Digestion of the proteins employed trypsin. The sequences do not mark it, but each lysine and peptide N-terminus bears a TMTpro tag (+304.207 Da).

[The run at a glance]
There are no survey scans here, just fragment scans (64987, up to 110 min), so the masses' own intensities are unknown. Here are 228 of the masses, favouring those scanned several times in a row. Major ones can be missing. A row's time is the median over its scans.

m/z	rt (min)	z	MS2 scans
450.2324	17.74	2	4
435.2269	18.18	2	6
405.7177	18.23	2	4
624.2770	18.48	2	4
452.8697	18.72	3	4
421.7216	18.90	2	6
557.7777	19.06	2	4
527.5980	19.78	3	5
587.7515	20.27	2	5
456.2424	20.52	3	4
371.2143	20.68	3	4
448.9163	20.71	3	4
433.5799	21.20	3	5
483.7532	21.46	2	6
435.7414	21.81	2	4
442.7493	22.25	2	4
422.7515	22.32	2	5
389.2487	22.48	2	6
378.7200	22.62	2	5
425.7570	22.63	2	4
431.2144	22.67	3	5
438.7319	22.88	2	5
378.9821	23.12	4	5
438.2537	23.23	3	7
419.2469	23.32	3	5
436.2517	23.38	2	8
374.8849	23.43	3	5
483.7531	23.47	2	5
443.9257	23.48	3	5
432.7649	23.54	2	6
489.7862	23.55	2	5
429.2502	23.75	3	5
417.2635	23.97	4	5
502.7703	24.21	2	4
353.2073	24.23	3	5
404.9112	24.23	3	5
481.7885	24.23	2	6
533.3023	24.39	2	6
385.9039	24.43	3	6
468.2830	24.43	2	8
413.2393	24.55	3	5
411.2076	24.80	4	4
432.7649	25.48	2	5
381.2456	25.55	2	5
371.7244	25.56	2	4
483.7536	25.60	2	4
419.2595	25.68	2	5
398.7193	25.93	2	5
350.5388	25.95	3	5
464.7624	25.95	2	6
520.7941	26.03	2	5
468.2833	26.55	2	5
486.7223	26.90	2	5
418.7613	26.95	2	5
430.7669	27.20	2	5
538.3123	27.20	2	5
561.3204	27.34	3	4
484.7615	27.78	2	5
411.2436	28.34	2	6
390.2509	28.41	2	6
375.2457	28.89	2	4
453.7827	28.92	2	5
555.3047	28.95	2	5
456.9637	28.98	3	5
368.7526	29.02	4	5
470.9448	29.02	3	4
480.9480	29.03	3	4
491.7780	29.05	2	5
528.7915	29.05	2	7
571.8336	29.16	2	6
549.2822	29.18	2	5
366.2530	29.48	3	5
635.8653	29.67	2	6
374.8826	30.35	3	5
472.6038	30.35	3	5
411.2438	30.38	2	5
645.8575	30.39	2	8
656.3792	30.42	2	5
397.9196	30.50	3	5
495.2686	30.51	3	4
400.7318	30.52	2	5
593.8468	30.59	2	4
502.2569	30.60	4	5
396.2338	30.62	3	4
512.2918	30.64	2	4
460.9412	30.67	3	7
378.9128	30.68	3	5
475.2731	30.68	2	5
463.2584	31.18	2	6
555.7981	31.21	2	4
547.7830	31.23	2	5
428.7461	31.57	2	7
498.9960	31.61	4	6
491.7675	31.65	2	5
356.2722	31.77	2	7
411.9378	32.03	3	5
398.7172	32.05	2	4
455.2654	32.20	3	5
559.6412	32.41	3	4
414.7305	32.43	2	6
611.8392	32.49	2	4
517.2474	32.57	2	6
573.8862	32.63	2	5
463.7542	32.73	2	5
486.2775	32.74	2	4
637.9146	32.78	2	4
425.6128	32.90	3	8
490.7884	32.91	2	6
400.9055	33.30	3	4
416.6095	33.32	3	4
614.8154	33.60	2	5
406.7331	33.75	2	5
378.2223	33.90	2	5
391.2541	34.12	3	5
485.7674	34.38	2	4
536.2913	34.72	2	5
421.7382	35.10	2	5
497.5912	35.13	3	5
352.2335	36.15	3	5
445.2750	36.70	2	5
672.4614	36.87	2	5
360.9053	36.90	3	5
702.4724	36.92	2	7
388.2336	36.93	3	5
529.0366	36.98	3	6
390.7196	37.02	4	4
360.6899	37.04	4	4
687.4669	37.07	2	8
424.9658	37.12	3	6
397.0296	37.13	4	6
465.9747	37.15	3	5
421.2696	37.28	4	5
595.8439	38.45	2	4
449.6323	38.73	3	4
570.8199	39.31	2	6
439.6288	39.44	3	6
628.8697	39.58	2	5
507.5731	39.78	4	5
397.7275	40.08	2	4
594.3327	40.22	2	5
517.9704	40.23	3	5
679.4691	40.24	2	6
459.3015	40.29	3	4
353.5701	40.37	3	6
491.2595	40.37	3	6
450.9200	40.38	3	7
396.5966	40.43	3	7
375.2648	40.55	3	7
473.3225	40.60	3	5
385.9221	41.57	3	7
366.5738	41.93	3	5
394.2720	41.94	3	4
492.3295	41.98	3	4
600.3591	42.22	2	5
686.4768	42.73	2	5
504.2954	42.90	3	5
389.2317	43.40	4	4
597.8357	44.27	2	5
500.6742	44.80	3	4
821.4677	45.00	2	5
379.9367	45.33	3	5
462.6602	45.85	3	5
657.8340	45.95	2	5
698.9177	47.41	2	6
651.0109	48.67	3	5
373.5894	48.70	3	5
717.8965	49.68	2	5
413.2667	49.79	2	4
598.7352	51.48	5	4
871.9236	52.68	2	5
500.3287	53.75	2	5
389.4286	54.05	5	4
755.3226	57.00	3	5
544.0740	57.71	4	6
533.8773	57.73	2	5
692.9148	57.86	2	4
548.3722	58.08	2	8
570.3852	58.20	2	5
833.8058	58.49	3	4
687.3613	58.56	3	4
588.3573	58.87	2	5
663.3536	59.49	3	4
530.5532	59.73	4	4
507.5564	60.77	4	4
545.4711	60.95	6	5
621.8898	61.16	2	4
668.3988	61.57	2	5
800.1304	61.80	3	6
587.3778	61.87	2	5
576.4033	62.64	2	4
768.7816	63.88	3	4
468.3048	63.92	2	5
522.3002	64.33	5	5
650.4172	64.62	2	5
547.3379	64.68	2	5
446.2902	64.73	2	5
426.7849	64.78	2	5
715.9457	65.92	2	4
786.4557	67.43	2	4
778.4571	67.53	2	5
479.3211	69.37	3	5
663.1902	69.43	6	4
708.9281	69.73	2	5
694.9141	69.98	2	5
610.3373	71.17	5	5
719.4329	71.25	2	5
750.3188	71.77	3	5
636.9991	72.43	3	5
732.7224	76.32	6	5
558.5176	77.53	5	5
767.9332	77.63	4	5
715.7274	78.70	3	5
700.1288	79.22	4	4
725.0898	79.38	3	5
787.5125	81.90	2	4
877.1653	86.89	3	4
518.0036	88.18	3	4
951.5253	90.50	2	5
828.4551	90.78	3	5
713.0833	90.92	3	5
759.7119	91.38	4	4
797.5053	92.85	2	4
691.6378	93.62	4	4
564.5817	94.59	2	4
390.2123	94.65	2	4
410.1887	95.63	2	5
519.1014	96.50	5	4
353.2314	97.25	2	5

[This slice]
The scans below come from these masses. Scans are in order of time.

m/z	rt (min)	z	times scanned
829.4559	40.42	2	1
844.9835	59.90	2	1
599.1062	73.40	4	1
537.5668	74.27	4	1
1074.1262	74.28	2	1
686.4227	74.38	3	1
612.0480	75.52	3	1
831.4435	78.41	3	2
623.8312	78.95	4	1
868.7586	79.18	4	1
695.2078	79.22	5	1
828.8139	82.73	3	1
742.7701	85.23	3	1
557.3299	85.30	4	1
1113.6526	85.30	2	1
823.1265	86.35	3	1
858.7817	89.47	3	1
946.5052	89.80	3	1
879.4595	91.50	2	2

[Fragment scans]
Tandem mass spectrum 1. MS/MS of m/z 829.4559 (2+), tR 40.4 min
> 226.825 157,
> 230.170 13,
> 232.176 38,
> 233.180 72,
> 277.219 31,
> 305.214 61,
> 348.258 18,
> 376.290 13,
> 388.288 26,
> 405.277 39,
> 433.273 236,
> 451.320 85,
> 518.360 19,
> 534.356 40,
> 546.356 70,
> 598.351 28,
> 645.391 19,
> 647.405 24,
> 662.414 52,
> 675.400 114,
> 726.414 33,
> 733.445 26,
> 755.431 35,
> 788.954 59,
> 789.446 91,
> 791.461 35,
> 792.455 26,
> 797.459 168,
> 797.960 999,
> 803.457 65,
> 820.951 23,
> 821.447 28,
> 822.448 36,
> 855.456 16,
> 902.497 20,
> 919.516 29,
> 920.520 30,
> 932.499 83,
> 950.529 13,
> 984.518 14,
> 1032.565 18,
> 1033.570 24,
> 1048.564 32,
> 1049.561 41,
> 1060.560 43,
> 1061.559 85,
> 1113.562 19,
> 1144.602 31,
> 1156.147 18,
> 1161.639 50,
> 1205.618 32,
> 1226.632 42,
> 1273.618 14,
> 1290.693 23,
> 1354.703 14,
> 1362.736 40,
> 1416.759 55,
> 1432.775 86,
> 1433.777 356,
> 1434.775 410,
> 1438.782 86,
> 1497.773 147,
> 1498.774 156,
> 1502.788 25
Assignments: 433.273 b1 | 797.459 precursor-CH4SO^2 | 675.400 b3 | 451.320 y1 | 932.499 b5 | 546.356 b2 | 803.457 b4 | 305.214 cleaved tag | 662.414 y3-CH4SO | 1161.639 y7-CH4SO | 1060.560 b6 | 1049.561 y6-CH4SO iso1 | 534.356 y2-CH4SO | 405.277 a1 | 791.461 y4-CH4SO | 726.414 y3 | 1048.564 y6-CH4SO | 920.520 y5-CH4SO iso1 | 919.516 y5-CH4SO | 821.447 precursor-NH3^2 iso1 | 598.351 y2 | 647.405 a3 | 820.951 precursor-NH3^2 | 518.360 a2 | 1032.565 a6 | 855.456 y4
Proposed sequence: QLEQEQM(ox)K
How sure: 99%

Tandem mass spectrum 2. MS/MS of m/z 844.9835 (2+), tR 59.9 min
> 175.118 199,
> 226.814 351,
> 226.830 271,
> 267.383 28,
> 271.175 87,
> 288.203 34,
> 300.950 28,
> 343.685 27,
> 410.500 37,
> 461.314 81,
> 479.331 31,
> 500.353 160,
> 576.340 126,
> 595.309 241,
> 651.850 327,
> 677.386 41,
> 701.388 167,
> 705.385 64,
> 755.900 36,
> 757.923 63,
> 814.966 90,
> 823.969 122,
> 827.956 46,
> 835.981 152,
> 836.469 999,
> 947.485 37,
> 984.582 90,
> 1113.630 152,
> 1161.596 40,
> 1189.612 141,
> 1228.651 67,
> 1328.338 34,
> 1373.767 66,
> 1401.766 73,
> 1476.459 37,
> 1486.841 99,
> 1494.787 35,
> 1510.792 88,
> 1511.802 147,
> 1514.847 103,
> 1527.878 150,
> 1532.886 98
Assignments: 836.469 precursor-NH3^2 | 651.850 b8^2 | 595.309 b7^2 | 175.118 y1 | 701.388 b9^2 | 500.353 y4 | 1113.630 y9 | 835.981 precursor-H2O^2 | 1189.612 b7 | 576.340 b2 | 1514.847 b10 | 984.582 y8 | 271.175 y2-NH3 | 461.314 b1 | 1401.766 b9 | 1228.651 y10 | 1373.767 a9 | 705.385 b3 | 757.923 b10^2 | 677.386 a3 | 947.485 b5 | 288.203 y2
Proposed sequence: RDEQNLELVLR
How sure: 99%

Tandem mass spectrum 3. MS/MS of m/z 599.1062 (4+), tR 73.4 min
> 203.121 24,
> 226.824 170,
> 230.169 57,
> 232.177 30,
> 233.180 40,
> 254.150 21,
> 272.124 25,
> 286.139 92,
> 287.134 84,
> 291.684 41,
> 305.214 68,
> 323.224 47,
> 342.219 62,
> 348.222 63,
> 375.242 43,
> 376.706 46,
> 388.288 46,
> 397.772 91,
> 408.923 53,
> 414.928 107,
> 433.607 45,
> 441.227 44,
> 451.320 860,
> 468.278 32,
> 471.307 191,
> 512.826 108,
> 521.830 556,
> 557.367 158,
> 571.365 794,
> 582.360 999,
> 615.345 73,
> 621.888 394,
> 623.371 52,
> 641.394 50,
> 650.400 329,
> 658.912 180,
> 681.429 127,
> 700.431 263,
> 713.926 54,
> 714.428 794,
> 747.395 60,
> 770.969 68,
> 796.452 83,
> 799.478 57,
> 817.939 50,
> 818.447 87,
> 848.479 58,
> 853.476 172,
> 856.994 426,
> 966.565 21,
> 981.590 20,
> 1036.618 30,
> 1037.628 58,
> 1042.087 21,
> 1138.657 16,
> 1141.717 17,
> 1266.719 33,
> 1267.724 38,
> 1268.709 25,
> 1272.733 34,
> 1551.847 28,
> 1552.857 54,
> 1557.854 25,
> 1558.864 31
Assignments: 582.360 y2 | 451.320 y1 | 571.365 b5^2 | 714.428 b8^2 | 521.830 b4^2 | 856.994 b11^2 | 621.888 b6^2 | 650.400 b7^2 | 471.307 b3^2 | 853.476 y5 | 681.429 y3 | 512.826 b4-H2O^2 | 286.139 int. LGD | 397.772 b2^2 | 287.134 int. TGQ | 796.452 y4 | 305.214 cleaved tag | 770.969 b9^2 | 848.479 b11-NH3^2 | 799.478 b10^2 | 641.394 b7-H2O^2 | 291.684 y2^2 | 272.124 int. GDV | 966.565 y6 | 1141.717 b5
Proposed sequence: GKFTVTGQLGDVMK
How sure: 99%

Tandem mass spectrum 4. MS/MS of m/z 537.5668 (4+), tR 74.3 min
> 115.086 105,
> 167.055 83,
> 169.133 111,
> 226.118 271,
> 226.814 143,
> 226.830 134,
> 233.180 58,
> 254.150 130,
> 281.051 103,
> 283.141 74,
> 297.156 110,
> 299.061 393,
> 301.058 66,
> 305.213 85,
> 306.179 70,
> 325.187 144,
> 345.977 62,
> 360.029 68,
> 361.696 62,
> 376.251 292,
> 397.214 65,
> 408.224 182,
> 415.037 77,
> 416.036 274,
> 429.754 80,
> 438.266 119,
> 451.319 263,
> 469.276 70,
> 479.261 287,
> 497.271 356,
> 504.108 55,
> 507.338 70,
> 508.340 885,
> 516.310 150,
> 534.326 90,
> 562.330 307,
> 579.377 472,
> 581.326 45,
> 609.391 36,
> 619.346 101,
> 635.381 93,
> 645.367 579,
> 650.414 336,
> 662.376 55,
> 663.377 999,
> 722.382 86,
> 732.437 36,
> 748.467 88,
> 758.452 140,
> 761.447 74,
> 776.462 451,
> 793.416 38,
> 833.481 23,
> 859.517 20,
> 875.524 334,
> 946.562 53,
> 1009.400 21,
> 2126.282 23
Assignments: 663.377 b3 | 508.340 y2 | 645.367 b3-H2O | 579.377 y3 | 776.462 b4 | 497.271 int. PVGATA | 650.414 y4 | 875.524 y6 | 562.330 b2 | 376.251 b1 | 226.118 int. PQ | 451.319 y1 | 325.187 int. PVGA | 758.452 b4-H2O | 254.150 int. PVG | 438.266 y6^2 | 297.156 int. APQ | 635.381 a3 | 748.467 a4 | 305.213 cleaved tag | 429.754 y6-NH3^2 | 761.447 y5-NH3 | 946.562 y7
Proposed sequence: AWTIPVGATAPQAAGK
How sure: 99%

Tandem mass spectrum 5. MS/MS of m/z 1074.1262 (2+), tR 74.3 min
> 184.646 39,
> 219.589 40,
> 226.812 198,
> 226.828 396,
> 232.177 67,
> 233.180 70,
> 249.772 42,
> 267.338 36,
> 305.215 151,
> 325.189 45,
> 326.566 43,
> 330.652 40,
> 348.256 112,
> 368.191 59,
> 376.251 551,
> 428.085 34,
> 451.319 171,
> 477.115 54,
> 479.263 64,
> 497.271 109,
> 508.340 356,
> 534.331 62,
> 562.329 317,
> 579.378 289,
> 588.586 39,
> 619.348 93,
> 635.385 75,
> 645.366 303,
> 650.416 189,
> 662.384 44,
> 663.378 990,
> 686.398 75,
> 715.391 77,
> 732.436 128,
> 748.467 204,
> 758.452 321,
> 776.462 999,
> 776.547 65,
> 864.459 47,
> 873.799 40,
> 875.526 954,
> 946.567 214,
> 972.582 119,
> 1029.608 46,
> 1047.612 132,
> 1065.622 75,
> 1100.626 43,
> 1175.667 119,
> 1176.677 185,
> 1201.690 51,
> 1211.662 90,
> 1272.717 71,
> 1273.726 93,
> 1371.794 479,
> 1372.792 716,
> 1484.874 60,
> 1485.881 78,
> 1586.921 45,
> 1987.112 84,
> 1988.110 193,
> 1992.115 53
The same neutral mass as scan 4, in a different charge state and at about the same time. Shared peaks include scan 4's b3, b4, y1, y2, y3, y4, y6 and y7.
Assignments: 776.462 b4 | 663.378 b3 | 875.526 y6 | 1372.792 y12 iso1 | 376.251 b1 | 1371.794 y12 | 508.340 y2 | 758.452 b4-H2O | 562.329 b2 | 645.366 b3-H2O | 579.378 y3 | 946.567 y7 | 748.467 a4 | 650.416 y4 | 451.319 y1 | 305.215 cleaved tag | 1047.612 y8 | 972.582 b6 | 1175.667 y10 | 348.256 a1 | 497.271 int. PVGATA | 1273.726 b10 iso1 | 1485.881 y13 iso1 | 635.385 a3 | 1065.622 precursor-NH3^2 | 686.398 y12^2 | 1272.717 b10 | 534.331 a2 | 1484.874 y13 | 368.191 int. APQA | 1201.690 b9 | 1029.608 b7 | 325.189 int. PVGA
Proposed sequence: AWTIPVGATAPQAAGK
How sure: 99%

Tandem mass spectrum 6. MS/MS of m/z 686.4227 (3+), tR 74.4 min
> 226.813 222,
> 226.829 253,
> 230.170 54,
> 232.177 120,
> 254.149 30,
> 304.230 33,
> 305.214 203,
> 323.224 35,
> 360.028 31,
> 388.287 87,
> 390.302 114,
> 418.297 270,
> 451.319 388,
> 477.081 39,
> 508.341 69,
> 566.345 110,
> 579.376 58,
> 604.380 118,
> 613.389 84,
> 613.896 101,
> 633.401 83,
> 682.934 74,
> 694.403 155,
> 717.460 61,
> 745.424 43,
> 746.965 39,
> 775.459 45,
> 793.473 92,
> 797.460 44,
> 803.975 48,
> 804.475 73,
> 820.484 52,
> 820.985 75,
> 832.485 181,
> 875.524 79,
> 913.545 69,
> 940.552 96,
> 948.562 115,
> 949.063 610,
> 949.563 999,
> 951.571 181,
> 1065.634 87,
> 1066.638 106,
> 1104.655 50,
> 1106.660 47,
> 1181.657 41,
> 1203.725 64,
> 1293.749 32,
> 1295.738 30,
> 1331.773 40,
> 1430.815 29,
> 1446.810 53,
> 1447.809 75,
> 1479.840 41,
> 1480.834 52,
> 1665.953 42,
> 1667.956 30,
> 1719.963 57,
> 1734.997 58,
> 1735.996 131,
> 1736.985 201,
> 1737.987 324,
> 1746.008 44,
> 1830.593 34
Assignments: 451.319 y1 | 418.297 b1 | 305.214 cleaved tag | 832.485 b4 | 694.403 y3 | 604.380 b2 | 390.302 a1 | 566.345 y2 | 613.896 y5^2 iso1 | 793.473 y4 | 613.389 y5^2 | 820.985 y8^2 iso1 | 804.475 b8^2 iso1 | 717.460 b3 | 820.484 y8^2 | 803.975 b8^2 | 775.459 y4-H2O
Proposed sequence: LWLDKVQDK
How sure: 99%

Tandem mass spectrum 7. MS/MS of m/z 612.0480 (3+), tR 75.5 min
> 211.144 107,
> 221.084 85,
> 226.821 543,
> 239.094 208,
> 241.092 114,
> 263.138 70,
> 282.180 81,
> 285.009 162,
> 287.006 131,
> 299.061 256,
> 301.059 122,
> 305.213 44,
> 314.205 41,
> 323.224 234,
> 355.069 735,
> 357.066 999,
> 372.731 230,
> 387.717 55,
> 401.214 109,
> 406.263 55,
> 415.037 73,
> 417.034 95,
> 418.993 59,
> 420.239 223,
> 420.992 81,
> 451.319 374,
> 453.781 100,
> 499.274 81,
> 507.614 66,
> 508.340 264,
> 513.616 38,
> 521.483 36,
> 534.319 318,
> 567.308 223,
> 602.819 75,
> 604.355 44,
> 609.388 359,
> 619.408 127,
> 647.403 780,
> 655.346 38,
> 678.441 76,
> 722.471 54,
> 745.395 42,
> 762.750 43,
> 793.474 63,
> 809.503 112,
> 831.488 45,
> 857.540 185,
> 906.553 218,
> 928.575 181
Assignments: 647.403 b4 | 451.319 y1 | 609.388 y3 | 534.319 b3 | 508.340 y2 | 906.553 y6 | 857.540 b6 | 928.575 b7 | 619.408 a4 | 809.503 y5 | 453.781 y6^2 | 282.180 int. PLA | 406.263 b1 | 722.471 y4 | 305.213 cleaved tag
Proposed sequence: TAGIPLAPSLTGK
How sure: 99%

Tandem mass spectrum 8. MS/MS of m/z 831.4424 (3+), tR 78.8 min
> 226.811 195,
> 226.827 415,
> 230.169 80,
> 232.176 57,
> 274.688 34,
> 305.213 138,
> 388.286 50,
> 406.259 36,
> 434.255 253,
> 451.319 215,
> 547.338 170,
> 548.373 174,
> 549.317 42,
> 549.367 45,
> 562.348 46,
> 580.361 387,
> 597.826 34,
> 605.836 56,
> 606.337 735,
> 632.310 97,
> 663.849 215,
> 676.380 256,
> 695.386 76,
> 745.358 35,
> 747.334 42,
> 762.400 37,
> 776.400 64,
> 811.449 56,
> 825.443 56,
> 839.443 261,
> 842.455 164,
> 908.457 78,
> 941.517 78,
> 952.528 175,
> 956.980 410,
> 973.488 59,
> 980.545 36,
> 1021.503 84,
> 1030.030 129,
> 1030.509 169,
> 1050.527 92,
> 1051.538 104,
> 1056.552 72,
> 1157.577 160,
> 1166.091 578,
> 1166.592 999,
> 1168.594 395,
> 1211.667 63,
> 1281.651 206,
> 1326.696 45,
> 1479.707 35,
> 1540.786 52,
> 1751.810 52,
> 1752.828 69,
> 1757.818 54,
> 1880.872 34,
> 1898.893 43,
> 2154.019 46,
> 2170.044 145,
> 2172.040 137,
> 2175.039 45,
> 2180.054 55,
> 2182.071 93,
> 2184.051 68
Assignments: 606.337 y7^2 | 956.980 b13^2 | 580.361 y2 | 839.443 b4 | 676.380 b3 | 434.255 b1 | 663.849 y8^2 | 451.319 y1 | 1281.651 b8 | 952.528 b5 | 547.338 b2 | 842.455 y4 | 305.213 cleaved tag | 1030.030 y14^2 | 1021.503 b14^2 | 941.517 y5 | 695.386 y3 | 776.400 b10^2 | 1211.667 y7 | 973.488 y13^2 | 825.443 precursor-H2O^3 | 811.449 a4 | 1540.786 y10 | 562.348 y2-H2O | 1326.696 y8 | 549.317 y6^2 | 406.259 a1 | 597.826 y7-NH3^2
Proposed sequence: EIEYLVDDNRVFDEK
How sure: 99%

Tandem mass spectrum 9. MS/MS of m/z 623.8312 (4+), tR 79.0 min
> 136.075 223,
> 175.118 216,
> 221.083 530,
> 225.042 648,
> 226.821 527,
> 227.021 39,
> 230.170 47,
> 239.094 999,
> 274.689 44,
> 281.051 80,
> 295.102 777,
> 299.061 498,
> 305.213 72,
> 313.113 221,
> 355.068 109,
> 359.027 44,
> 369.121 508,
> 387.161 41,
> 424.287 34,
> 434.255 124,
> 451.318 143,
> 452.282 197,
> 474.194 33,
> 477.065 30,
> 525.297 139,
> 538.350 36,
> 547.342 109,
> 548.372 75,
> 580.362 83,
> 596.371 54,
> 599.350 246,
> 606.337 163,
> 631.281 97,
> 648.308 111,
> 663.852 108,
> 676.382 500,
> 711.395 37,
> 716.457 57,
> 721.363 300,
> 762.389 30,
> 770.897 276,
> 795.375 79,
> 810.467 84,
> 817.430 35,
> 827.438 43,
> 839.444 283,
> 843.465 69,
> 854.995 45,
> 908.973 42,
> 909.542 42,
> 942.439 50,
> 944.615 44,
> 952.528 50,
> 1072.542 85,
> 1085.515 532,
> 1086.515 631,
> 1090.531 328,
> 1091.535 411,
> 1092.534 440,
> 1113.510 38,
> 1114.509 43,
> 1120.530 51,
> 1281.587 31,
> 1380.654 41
The same neutral mass as scan 8, at another charge and at about the same time. Shared peaks include scan 8's b2, b3, b4, b5, y1, y2, y7^2 and y8^2.
Assignments: 676.382 b3 | 721.363 y9^2 | 839.444 b4 | 770.897 y10^2 | 136.075 imm Y | 606.337 y7^2 | 451.318 y1 | 434.255 b1 | 547.342 b2 | 663.852 y8^2 | 580.362 y2 | 305.213 cleaved tag | 952.528 b5 | 827.438 y11^2 | 908.973 y12^2 | 762.389 y10-NH3^2
Proposed sequence: EIEYLVDDNRVFDEK
How sure: 99%
Probable co-eluting peptide: FFPFNDR (2+), giving 175.118 y1 | 599.350 b2 | 648.308 y5 | 795.375 y6 | 843.465 b4 | 1072.542 b6

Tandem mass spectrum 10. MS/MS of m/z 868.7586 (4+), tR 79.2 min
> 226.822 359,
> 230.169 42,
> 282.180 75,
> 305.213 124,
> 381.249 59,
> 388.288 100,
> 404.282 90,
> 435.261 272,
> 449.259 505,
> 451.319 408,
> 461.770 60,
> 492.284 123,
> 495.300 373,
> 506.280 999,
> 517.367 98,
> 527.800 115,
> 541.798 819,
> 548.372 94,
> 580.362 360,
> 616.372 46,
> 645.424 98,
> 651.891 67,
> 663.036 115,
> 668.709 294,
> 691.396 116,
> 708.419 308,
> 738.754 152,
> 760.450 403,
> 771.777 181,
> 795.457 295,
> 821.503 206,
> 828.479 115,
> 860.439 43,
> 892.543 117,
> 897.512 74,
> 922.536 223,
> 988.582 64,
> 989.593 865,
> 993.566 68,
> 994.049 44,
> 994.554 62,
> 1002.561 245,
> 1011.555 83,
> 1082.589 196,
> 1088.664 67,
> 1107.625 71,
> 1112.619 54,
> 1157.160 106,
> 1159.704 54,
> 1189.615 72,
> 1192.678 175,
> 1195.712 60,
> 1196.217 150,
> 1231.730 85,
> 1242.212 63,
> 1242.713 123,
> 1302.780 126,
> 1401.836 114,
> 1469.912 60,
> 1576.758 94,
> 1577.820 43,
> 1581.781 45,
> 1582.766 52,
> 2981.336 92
Assignments: 506.280 b6^2 | 989.593 y6 | 541.798 b7^2 | 449.259 b5^2 | 451.319 y1 | 760.450 b4 | 495.300 y6^2 | 580.362 y2 | 708.419 y3 | 795.457 b17^3 | 668.709 b13^3 | 1002.561 b13^2 | 922.536 int. PGSTFK | 821.503 y4 | 1082.589 b7 | 771.777 b16^3 | 1192.678 b17^2 | 738.754 b15^3 | 1196.217 y17^2 iso1 | 305.213 cleaved tag | 1242.713 b18^2 iso1 | 892.543 y5 | 691.396 y3-NH3 | 828.479 b18^3 | 1157.160 b16^2 | 517.367 b2 | 645.424 b3 | 404.282 b1 | 1011.555 b6 | 282.180 int. PAL | 897.512 b5 | 1107.625 b15^2 | 1088.664 y7 | 1242.212 b18^2 | 994.554 b13-NH3^2 iso1 | 1195.712 y17^2 | 381.249 int. PLVA | 1159.704 y8 | 994.049 b13-NH3^2
Proposed sequence: VIQDHNAPGSTFKPLVAVPALQEK
How sure: 99%

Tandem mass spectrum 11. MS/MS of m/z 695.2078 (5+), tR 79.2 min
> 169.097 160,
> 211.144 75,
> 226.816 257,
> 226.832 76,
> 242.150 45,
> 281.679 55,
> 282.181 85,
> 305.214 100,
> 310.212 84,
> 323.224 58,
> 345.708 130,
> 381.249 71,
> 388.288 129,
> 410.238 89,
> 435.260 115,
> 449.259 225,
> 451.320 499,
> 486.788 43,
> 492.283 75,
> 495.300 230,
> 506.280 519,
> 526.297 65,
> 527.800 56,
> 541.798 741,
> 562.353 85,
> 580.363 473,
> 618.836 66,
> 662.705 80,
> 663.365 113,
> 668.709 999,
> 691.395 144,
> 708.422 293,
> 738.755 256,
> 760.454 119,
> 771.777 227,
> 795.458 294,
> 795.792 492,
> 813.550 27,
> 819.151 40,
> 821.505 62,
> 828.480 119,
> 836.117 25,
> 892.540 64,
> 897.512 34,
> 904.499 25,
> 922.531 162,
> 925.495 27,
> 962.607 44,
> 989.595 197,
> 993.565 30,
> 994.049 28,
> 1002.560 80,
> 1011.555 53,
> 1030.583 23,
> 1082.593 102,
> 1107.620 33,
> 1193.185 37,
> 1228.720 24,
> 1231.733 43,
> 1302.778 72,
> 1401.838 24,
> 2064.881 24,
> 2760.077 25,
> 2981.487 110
The same neutral mass as scan 10, in a different charge state and at about the same time. Shared peaks include that scan's b18^3, y1, y2, y3, y4, y5, y6 and y6^2.
Assignments: 668.709 b13^3 | 541.798 b7^2 | 506.280 b6^2 | 451.320 y1 | 795.792 b17^3 iso1 | 580.363 y2 | 795.458 b17^3 | 708.422 y3 | 738.755 b15^3 | 495.300 y6^2 | 771.777 b16^3 | 449.259 b5^2 | 989.595 y6 | 922.531 int. PGSTFK | 169.097 int. AP | 691.395 y3-NH3 | 345.708 y3-H2O^2 | 760.454 b4 | 828.480 b18^3 | 1082.593 b7 | 305.214 cleaved tag | 410.238 int. PALQ | 282.181 int. PAL | 562.353 y2-H2O | 310.212 int. PLV | 1002.560 b13^2 | 211.144 int. PL | 381.249 int. PLVA | 618.836 b9^2 | 892.540 y5 | 821.505 y4 | 281.679 y2-H2O^2 | 1011.555 b6 | 242.150 int. IQ | 486.788 y6-NH3^2 | 897.512 b5 | 1107.620 b15^2 | 994.049 b13-NH3^2
Proposed sequence: VIQDHNAPGSTFKPLVAVPALQEK
How sure: 99%

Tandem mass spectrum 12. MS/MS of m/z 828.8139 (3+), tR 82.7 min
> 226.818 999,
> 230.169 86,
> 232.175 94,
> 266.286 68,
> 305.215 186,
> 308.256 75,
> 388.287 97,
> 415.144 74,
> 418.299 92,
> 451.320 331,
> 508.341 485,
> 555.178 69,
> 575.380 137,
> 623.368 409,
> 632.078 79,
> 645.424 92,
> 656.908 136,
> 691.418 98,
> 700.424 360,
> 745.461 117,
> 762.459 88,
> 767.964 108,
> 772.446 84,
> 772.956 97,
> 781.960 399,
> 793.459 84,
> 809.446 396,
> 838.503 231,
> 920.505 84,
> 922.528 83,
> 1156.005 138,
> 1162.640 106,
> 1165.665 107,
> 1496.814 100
Assignments: 508.341 y2 | 623.368 y3 | 781.960 b8^2 | 809.446 y4 | 700.424 b7^2 | 451.320 y1 | 838.503 b9^2 | 305.215 cleaved tag | 575.380 b5^2 | 656.908 b6^2 | 691.418 b7-H2O^2 | 772.956 b8-H2O^2 | 418.299 b1 | 922.528 y5
Proposed sequence: LKGLEYSYLWN(deam)GK
How sure: 99%

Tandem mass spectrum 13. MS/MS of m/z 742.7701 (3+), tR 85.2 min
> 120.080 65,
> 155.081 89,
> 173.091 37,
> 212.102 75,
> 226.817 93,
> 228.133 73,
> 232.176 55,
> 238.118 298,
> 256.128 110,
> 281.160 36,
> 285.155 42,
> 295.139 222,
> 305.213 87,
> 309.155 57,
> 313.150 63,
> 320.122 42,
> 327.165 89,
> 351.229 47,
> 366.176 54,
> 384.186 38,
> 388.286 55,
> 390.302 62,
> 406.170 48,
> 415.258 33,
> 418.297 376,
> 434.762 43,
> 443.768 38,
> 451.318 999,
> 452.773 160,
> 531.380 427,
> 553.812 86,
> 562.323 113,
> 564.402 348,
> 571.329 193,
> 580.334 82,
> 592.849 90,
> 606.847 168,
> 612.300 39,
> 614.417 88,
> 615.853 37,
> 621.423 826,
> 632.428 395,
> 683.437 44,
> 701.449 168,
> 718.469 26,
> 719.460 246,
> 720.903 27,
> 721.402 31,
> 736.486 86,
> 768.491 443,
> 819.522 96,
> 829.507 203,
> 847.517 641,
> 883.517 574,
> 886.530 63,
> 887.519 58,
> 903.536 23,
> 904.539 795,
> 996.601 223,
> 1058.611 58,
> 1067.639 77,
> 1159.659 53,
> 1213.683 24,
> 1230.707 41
Assignments: 451.318 y1 | 621.423 y3 | 904.539 b6 | 847.517 b5 | 883.517 y5 | 768.491 y4 | 531.380 b2 | 632.428 b3 | 418.297 b1 | 564.402 y2 | 238.118 int. PGT-H2O | 719.460 b4 | 996.601 y6 | 829.507 b5-H2O | 701.449 b4-H2O | 256.128 int. PGT | 819.522 a5 | 155.081 int. GP | 327.165 int. PGTA | 614.417 b3-H2O | 305.213 cleaved tag | 1067.639 y7 | 212.102 int. GPG | 120.080 imm F | 313.150 int. GPGT | 886.530 b6-H2O | 390.302 a1 | 1058.611 b8 | 887.519 b6-NH3 | 1159.659 b9 | 320.122 int. DFG | 1230.707 b10 | 173.091 int. TA
Proposed sequence: LLTSQGPGTAIDFGLK
How sure: 99%

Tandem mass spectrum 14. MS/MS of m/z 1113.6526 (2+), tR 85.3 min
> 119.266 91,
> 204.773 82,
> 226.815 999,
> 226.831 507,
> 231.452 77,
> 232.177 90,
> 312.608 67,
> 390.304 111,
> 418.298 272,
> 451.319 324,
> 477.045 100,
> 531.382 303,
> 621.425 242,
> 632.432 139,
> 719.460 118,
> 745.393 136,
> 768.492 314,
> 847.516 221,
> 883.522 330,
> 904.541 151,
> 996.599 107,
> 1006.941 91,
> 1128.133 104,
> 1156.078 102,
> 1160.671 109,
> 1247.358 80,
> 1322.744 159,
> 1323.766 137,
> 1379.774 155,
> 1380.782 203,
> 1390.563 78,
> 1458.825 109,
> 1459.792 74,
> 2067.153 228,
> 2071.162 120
Same neutral mass as scan 13, in a different charge state and at about the same time. Shared peaks include that scan's b4, b5, b6, y1, y3, y4, y5 and y6.
Assignments: 883.522 y5 | 451.319 y1 | 768.492 y4 | 531.382 b2 | 418.298 b1 | 621.425 y3 | 847.516 b5 | 1380.782 y11 iso1 | 1322.744 y10 | 1379.774 y11 | 904.541 b6 | 632.432 b3 | 719.460 b4 | 390.304 a1 | 1458.825 b12 | 996.599 y6
Proposed sequence: LLTSQGPGTAIDFGLK
How sure: 99%

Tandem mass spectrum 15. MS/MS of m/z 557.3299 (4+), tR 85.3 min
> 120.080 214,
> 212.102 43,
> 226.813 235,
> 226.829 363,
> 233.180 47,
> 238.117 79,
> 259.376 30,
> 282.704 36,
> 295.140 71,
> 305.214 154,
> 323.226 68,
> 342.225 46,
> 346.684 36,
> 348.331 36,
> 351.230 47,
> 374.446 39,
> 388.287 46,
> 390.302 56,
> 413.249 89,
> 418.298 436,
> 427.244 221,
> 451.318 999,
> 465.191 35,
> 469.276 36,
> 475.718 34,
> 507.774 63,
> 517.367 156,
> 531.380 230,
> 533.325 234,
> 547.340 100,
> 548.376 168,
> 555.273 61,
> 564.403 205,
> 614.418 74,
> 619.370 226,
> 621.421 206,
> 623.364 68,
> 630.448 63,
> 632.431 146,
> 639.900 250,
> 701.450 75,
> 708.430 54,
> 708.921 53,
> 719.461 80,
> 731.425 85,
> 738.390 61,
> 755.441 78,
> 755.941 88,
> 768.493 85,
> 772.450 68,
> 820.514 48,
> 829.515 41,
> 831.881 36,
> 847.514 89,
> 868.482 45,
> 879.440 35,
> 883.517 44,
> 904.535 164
The same neutral mass as scan 14, at another charge and at about the same time. The peaks in common include that scan's b3, b4, b5, b6, y1, y3, y4 and y5.
Assignments: 451.318 y1 | 418.298 b1 | 531.380 b2 | 120.080 imm F | 621.421 y3 | 564.403 y2 | 904.535 b6 | 305.214 cleaved tag | 632.431 b3 | 847.514 b5 | 768.493 y4 | 719.461 b4 | 701.450 b4-H2O | 614.418 b3-H2O | 555.273 int. PGTAID | 390.302 a1 | 883.517 y5 | 212.102 int. GPG | 829.515 b5-H2O | 282.704 y2^2
Proposed sequence: LLTSQGPGTAIDFGLK
How sure: 99%

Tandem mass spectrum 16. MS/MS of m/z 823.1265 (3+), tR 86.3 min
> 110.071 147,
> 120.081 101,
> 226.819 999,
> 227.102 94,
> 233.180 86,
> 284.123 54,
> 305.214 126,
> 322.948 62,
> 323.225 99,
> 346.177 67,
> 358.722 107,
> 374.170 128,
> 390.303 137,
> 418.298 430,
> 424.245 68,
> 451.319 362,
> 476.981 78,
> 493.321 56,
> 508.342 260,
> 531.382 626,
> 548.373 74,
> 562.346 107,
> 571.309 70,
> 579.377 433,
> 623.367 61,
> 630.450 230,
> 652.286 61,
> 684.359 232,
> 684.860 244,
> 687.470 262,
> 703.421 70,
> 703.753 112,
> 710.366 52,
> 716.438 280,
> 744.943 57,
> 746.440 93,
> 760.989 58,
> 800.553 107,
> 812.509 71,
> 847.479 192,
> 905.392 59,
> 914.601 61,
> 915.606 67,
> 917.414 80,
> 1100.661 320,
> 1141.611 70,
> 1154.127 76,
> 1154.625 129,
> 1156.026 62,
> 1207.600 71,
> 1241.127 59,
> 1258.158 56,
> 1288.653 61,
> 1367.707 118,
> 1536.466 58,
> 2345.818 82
Assignments: 531.382 b2 | 579.377 y2 | 418.298 b1 | 451.319 y1 | 1100.661 b8 | 716.438 y3 | 687.470 b4 | 684.860 y8^2 iso1 | 684.359 y8^2 | 630.450 b3 | 847.479 y4 | 110.071 imm H | 390.303 a1 | 374.170 int. PEF | 305.214 cleaved tag | 1367.707 y8 | 800.553 b5 | 562.346 y2-NH3 | 358.722 y3^2 | 120.081 imm F | 227.102 int. PE | 1141.611 y6 | 571.309 y6^2 | 424.245 y4^2 | 915.606 b6 iso1 | 914.601 b6 | 284.123 int. ADP
Proposed sequence: LIVGLNADPEFFMHQK
How sure: 99%

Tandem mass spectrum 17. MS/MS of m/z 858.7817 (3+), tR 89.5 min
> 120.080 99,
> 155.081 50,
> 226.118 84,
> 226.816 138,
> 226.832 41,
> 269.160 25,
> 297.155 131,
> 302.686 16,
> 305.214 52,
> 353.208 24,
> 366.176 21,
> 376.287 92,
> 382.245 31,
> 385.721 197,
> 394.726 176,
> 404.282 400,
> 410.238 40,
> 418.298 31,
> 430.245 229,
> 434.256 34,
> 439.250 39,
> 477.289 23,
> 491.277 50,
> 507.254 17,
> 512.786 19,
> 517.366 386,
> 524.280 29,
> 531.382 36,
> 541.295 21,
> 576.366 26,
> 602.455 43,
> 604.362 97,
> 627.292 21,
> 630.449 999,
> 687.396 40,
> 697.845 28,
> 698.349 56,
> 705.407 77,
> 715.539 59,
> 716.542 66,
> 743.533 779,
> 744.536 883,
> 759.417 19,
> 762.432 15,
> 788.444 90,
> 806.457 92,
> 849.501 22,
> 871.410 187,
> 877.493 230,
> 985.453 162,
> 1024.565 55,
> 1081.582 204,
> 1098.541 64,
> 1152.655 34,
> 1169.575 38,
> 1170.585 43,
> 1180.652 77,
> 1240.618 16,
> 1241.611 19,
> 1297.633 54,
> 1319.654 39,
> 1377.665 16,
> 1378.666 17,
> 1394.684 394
Assignments: 1394.684 y13 | 877.493 b6 | 1081.582 b8 | 871.410 y7 | 985.453 y8 | 297.155 int. PGAA | 120.080 imm F | 604.362 b3 | 806.457 b5 | 788.444 b5-H2O | 226.118 int. PGA | 1180.652 b9 | 705.407 b4 | 1098.541 y9 | 1024.565 b7 | 1297.633 y12 | 305.214 cleaved tag | 491.277 b2 | 1170.585 y10 iso1 | 687.396 b4-H2O | 410.238 int. PGAAI | 1169.575 y10 | 1152.655 a9 | 434.256 b1 | 524.280 int. PGAAIN | 697.845 y13^2 | 576.366 a3 | 849.501 a6 | 627.292 y5 | 1241.611 y11 iso1 | 1378.666 y13-NH3 iso1 | 1240.618 y11 | 1377.665 y13-NH3
Proposed sequence: EGITTAFGVPGAAINPFYSAMR
How sure: 99%

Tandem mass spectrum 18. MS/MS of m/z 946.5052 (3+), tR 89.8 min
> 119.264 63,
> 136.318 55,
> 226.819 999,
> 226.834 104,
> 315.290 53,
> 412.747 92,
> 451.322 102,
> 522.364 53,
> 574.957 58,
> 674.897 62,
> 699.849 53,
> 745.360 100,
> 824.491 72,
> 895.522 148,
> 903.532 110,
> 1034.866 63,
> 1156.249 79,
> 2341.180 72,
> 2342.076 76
Assignments: no assignments
Proposed sequence: no peptide assigned

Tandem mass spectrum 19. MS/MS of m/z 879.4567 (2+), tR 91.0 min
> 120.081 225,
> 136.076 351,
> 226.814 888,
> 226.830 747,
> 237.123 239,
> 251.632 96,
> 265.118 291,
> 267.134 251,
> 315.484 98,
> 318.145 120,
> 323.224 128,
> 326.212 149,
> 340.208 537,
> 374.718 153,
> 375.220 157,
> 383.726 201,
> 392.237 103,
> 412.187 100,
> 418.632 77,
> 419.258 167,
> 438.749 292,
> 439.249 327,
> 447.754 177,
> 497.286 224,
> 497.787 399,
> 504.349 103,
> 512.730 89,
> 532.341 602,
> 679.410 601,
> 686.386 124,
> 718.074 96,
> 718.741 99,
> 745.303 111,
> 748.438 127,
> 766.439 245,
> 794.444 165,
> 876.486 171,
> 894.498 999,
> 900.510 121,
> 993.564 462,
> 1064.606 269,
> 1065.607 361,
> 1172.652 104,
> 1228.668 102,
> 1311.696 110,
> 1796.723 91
Assignments: 894.498 b5 | 532.341 b2 | 679.410 b3 | 993.564 b6 | 136.076 imm Y | 265.118 int. YT | 1064.606 b7 | 267.134 y2 | 766.439 b4 | 237.123 int. YT-CO | 120.081 imm F | 876.486 b5-H2O | 419.258 b1 | 748.438 b4-H2O | 1311.696 b9-NH3 | 504.349 a2 | 412.187 y3-H2O
Proposed sequence: NLFSQVAYTYTF
How sure: 99%

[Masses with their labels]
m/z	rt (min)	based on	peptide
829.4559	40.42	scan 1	QLEQEQM(ox)K
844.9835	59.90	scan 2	RDEQNLELVLR
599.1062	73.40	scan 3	GKFTVTGQLGDVMK
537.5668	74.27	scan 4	AWTIPVGATAPQAAGK
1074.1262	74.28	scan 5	AWTIPVGATAPQAAGK
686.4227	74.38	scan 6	LWLDKVQDK
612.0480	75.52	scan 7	TAGIPLAPSLTGK
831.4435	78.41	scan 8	EIEYLVDDNRVFDEK
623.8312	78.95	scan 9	EIEYLVDDNRVFDEK
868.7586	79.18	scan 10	VIQDHNAPGSTFKPLVAVPALQEK
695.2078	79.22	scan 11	VIQDHNAPGSTFKPLVAVPALQEK
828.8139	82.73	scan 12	LKGLEYSYLWN(deam)GK
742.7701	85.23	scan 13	LLTSQGPGTAIDFGLK
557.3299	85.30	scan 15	LLTSQGPGTAIDFGLK
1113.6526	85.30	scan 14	LLTSQGPGTAIDFGLK
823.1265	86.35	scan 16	LIVGLNADPEFFMHQK
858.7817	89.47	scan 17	EGITTAFGVPGAAINPFYSAMR
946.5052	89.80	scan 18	not assigned
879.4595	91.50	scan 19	NLFSQVAYTYTF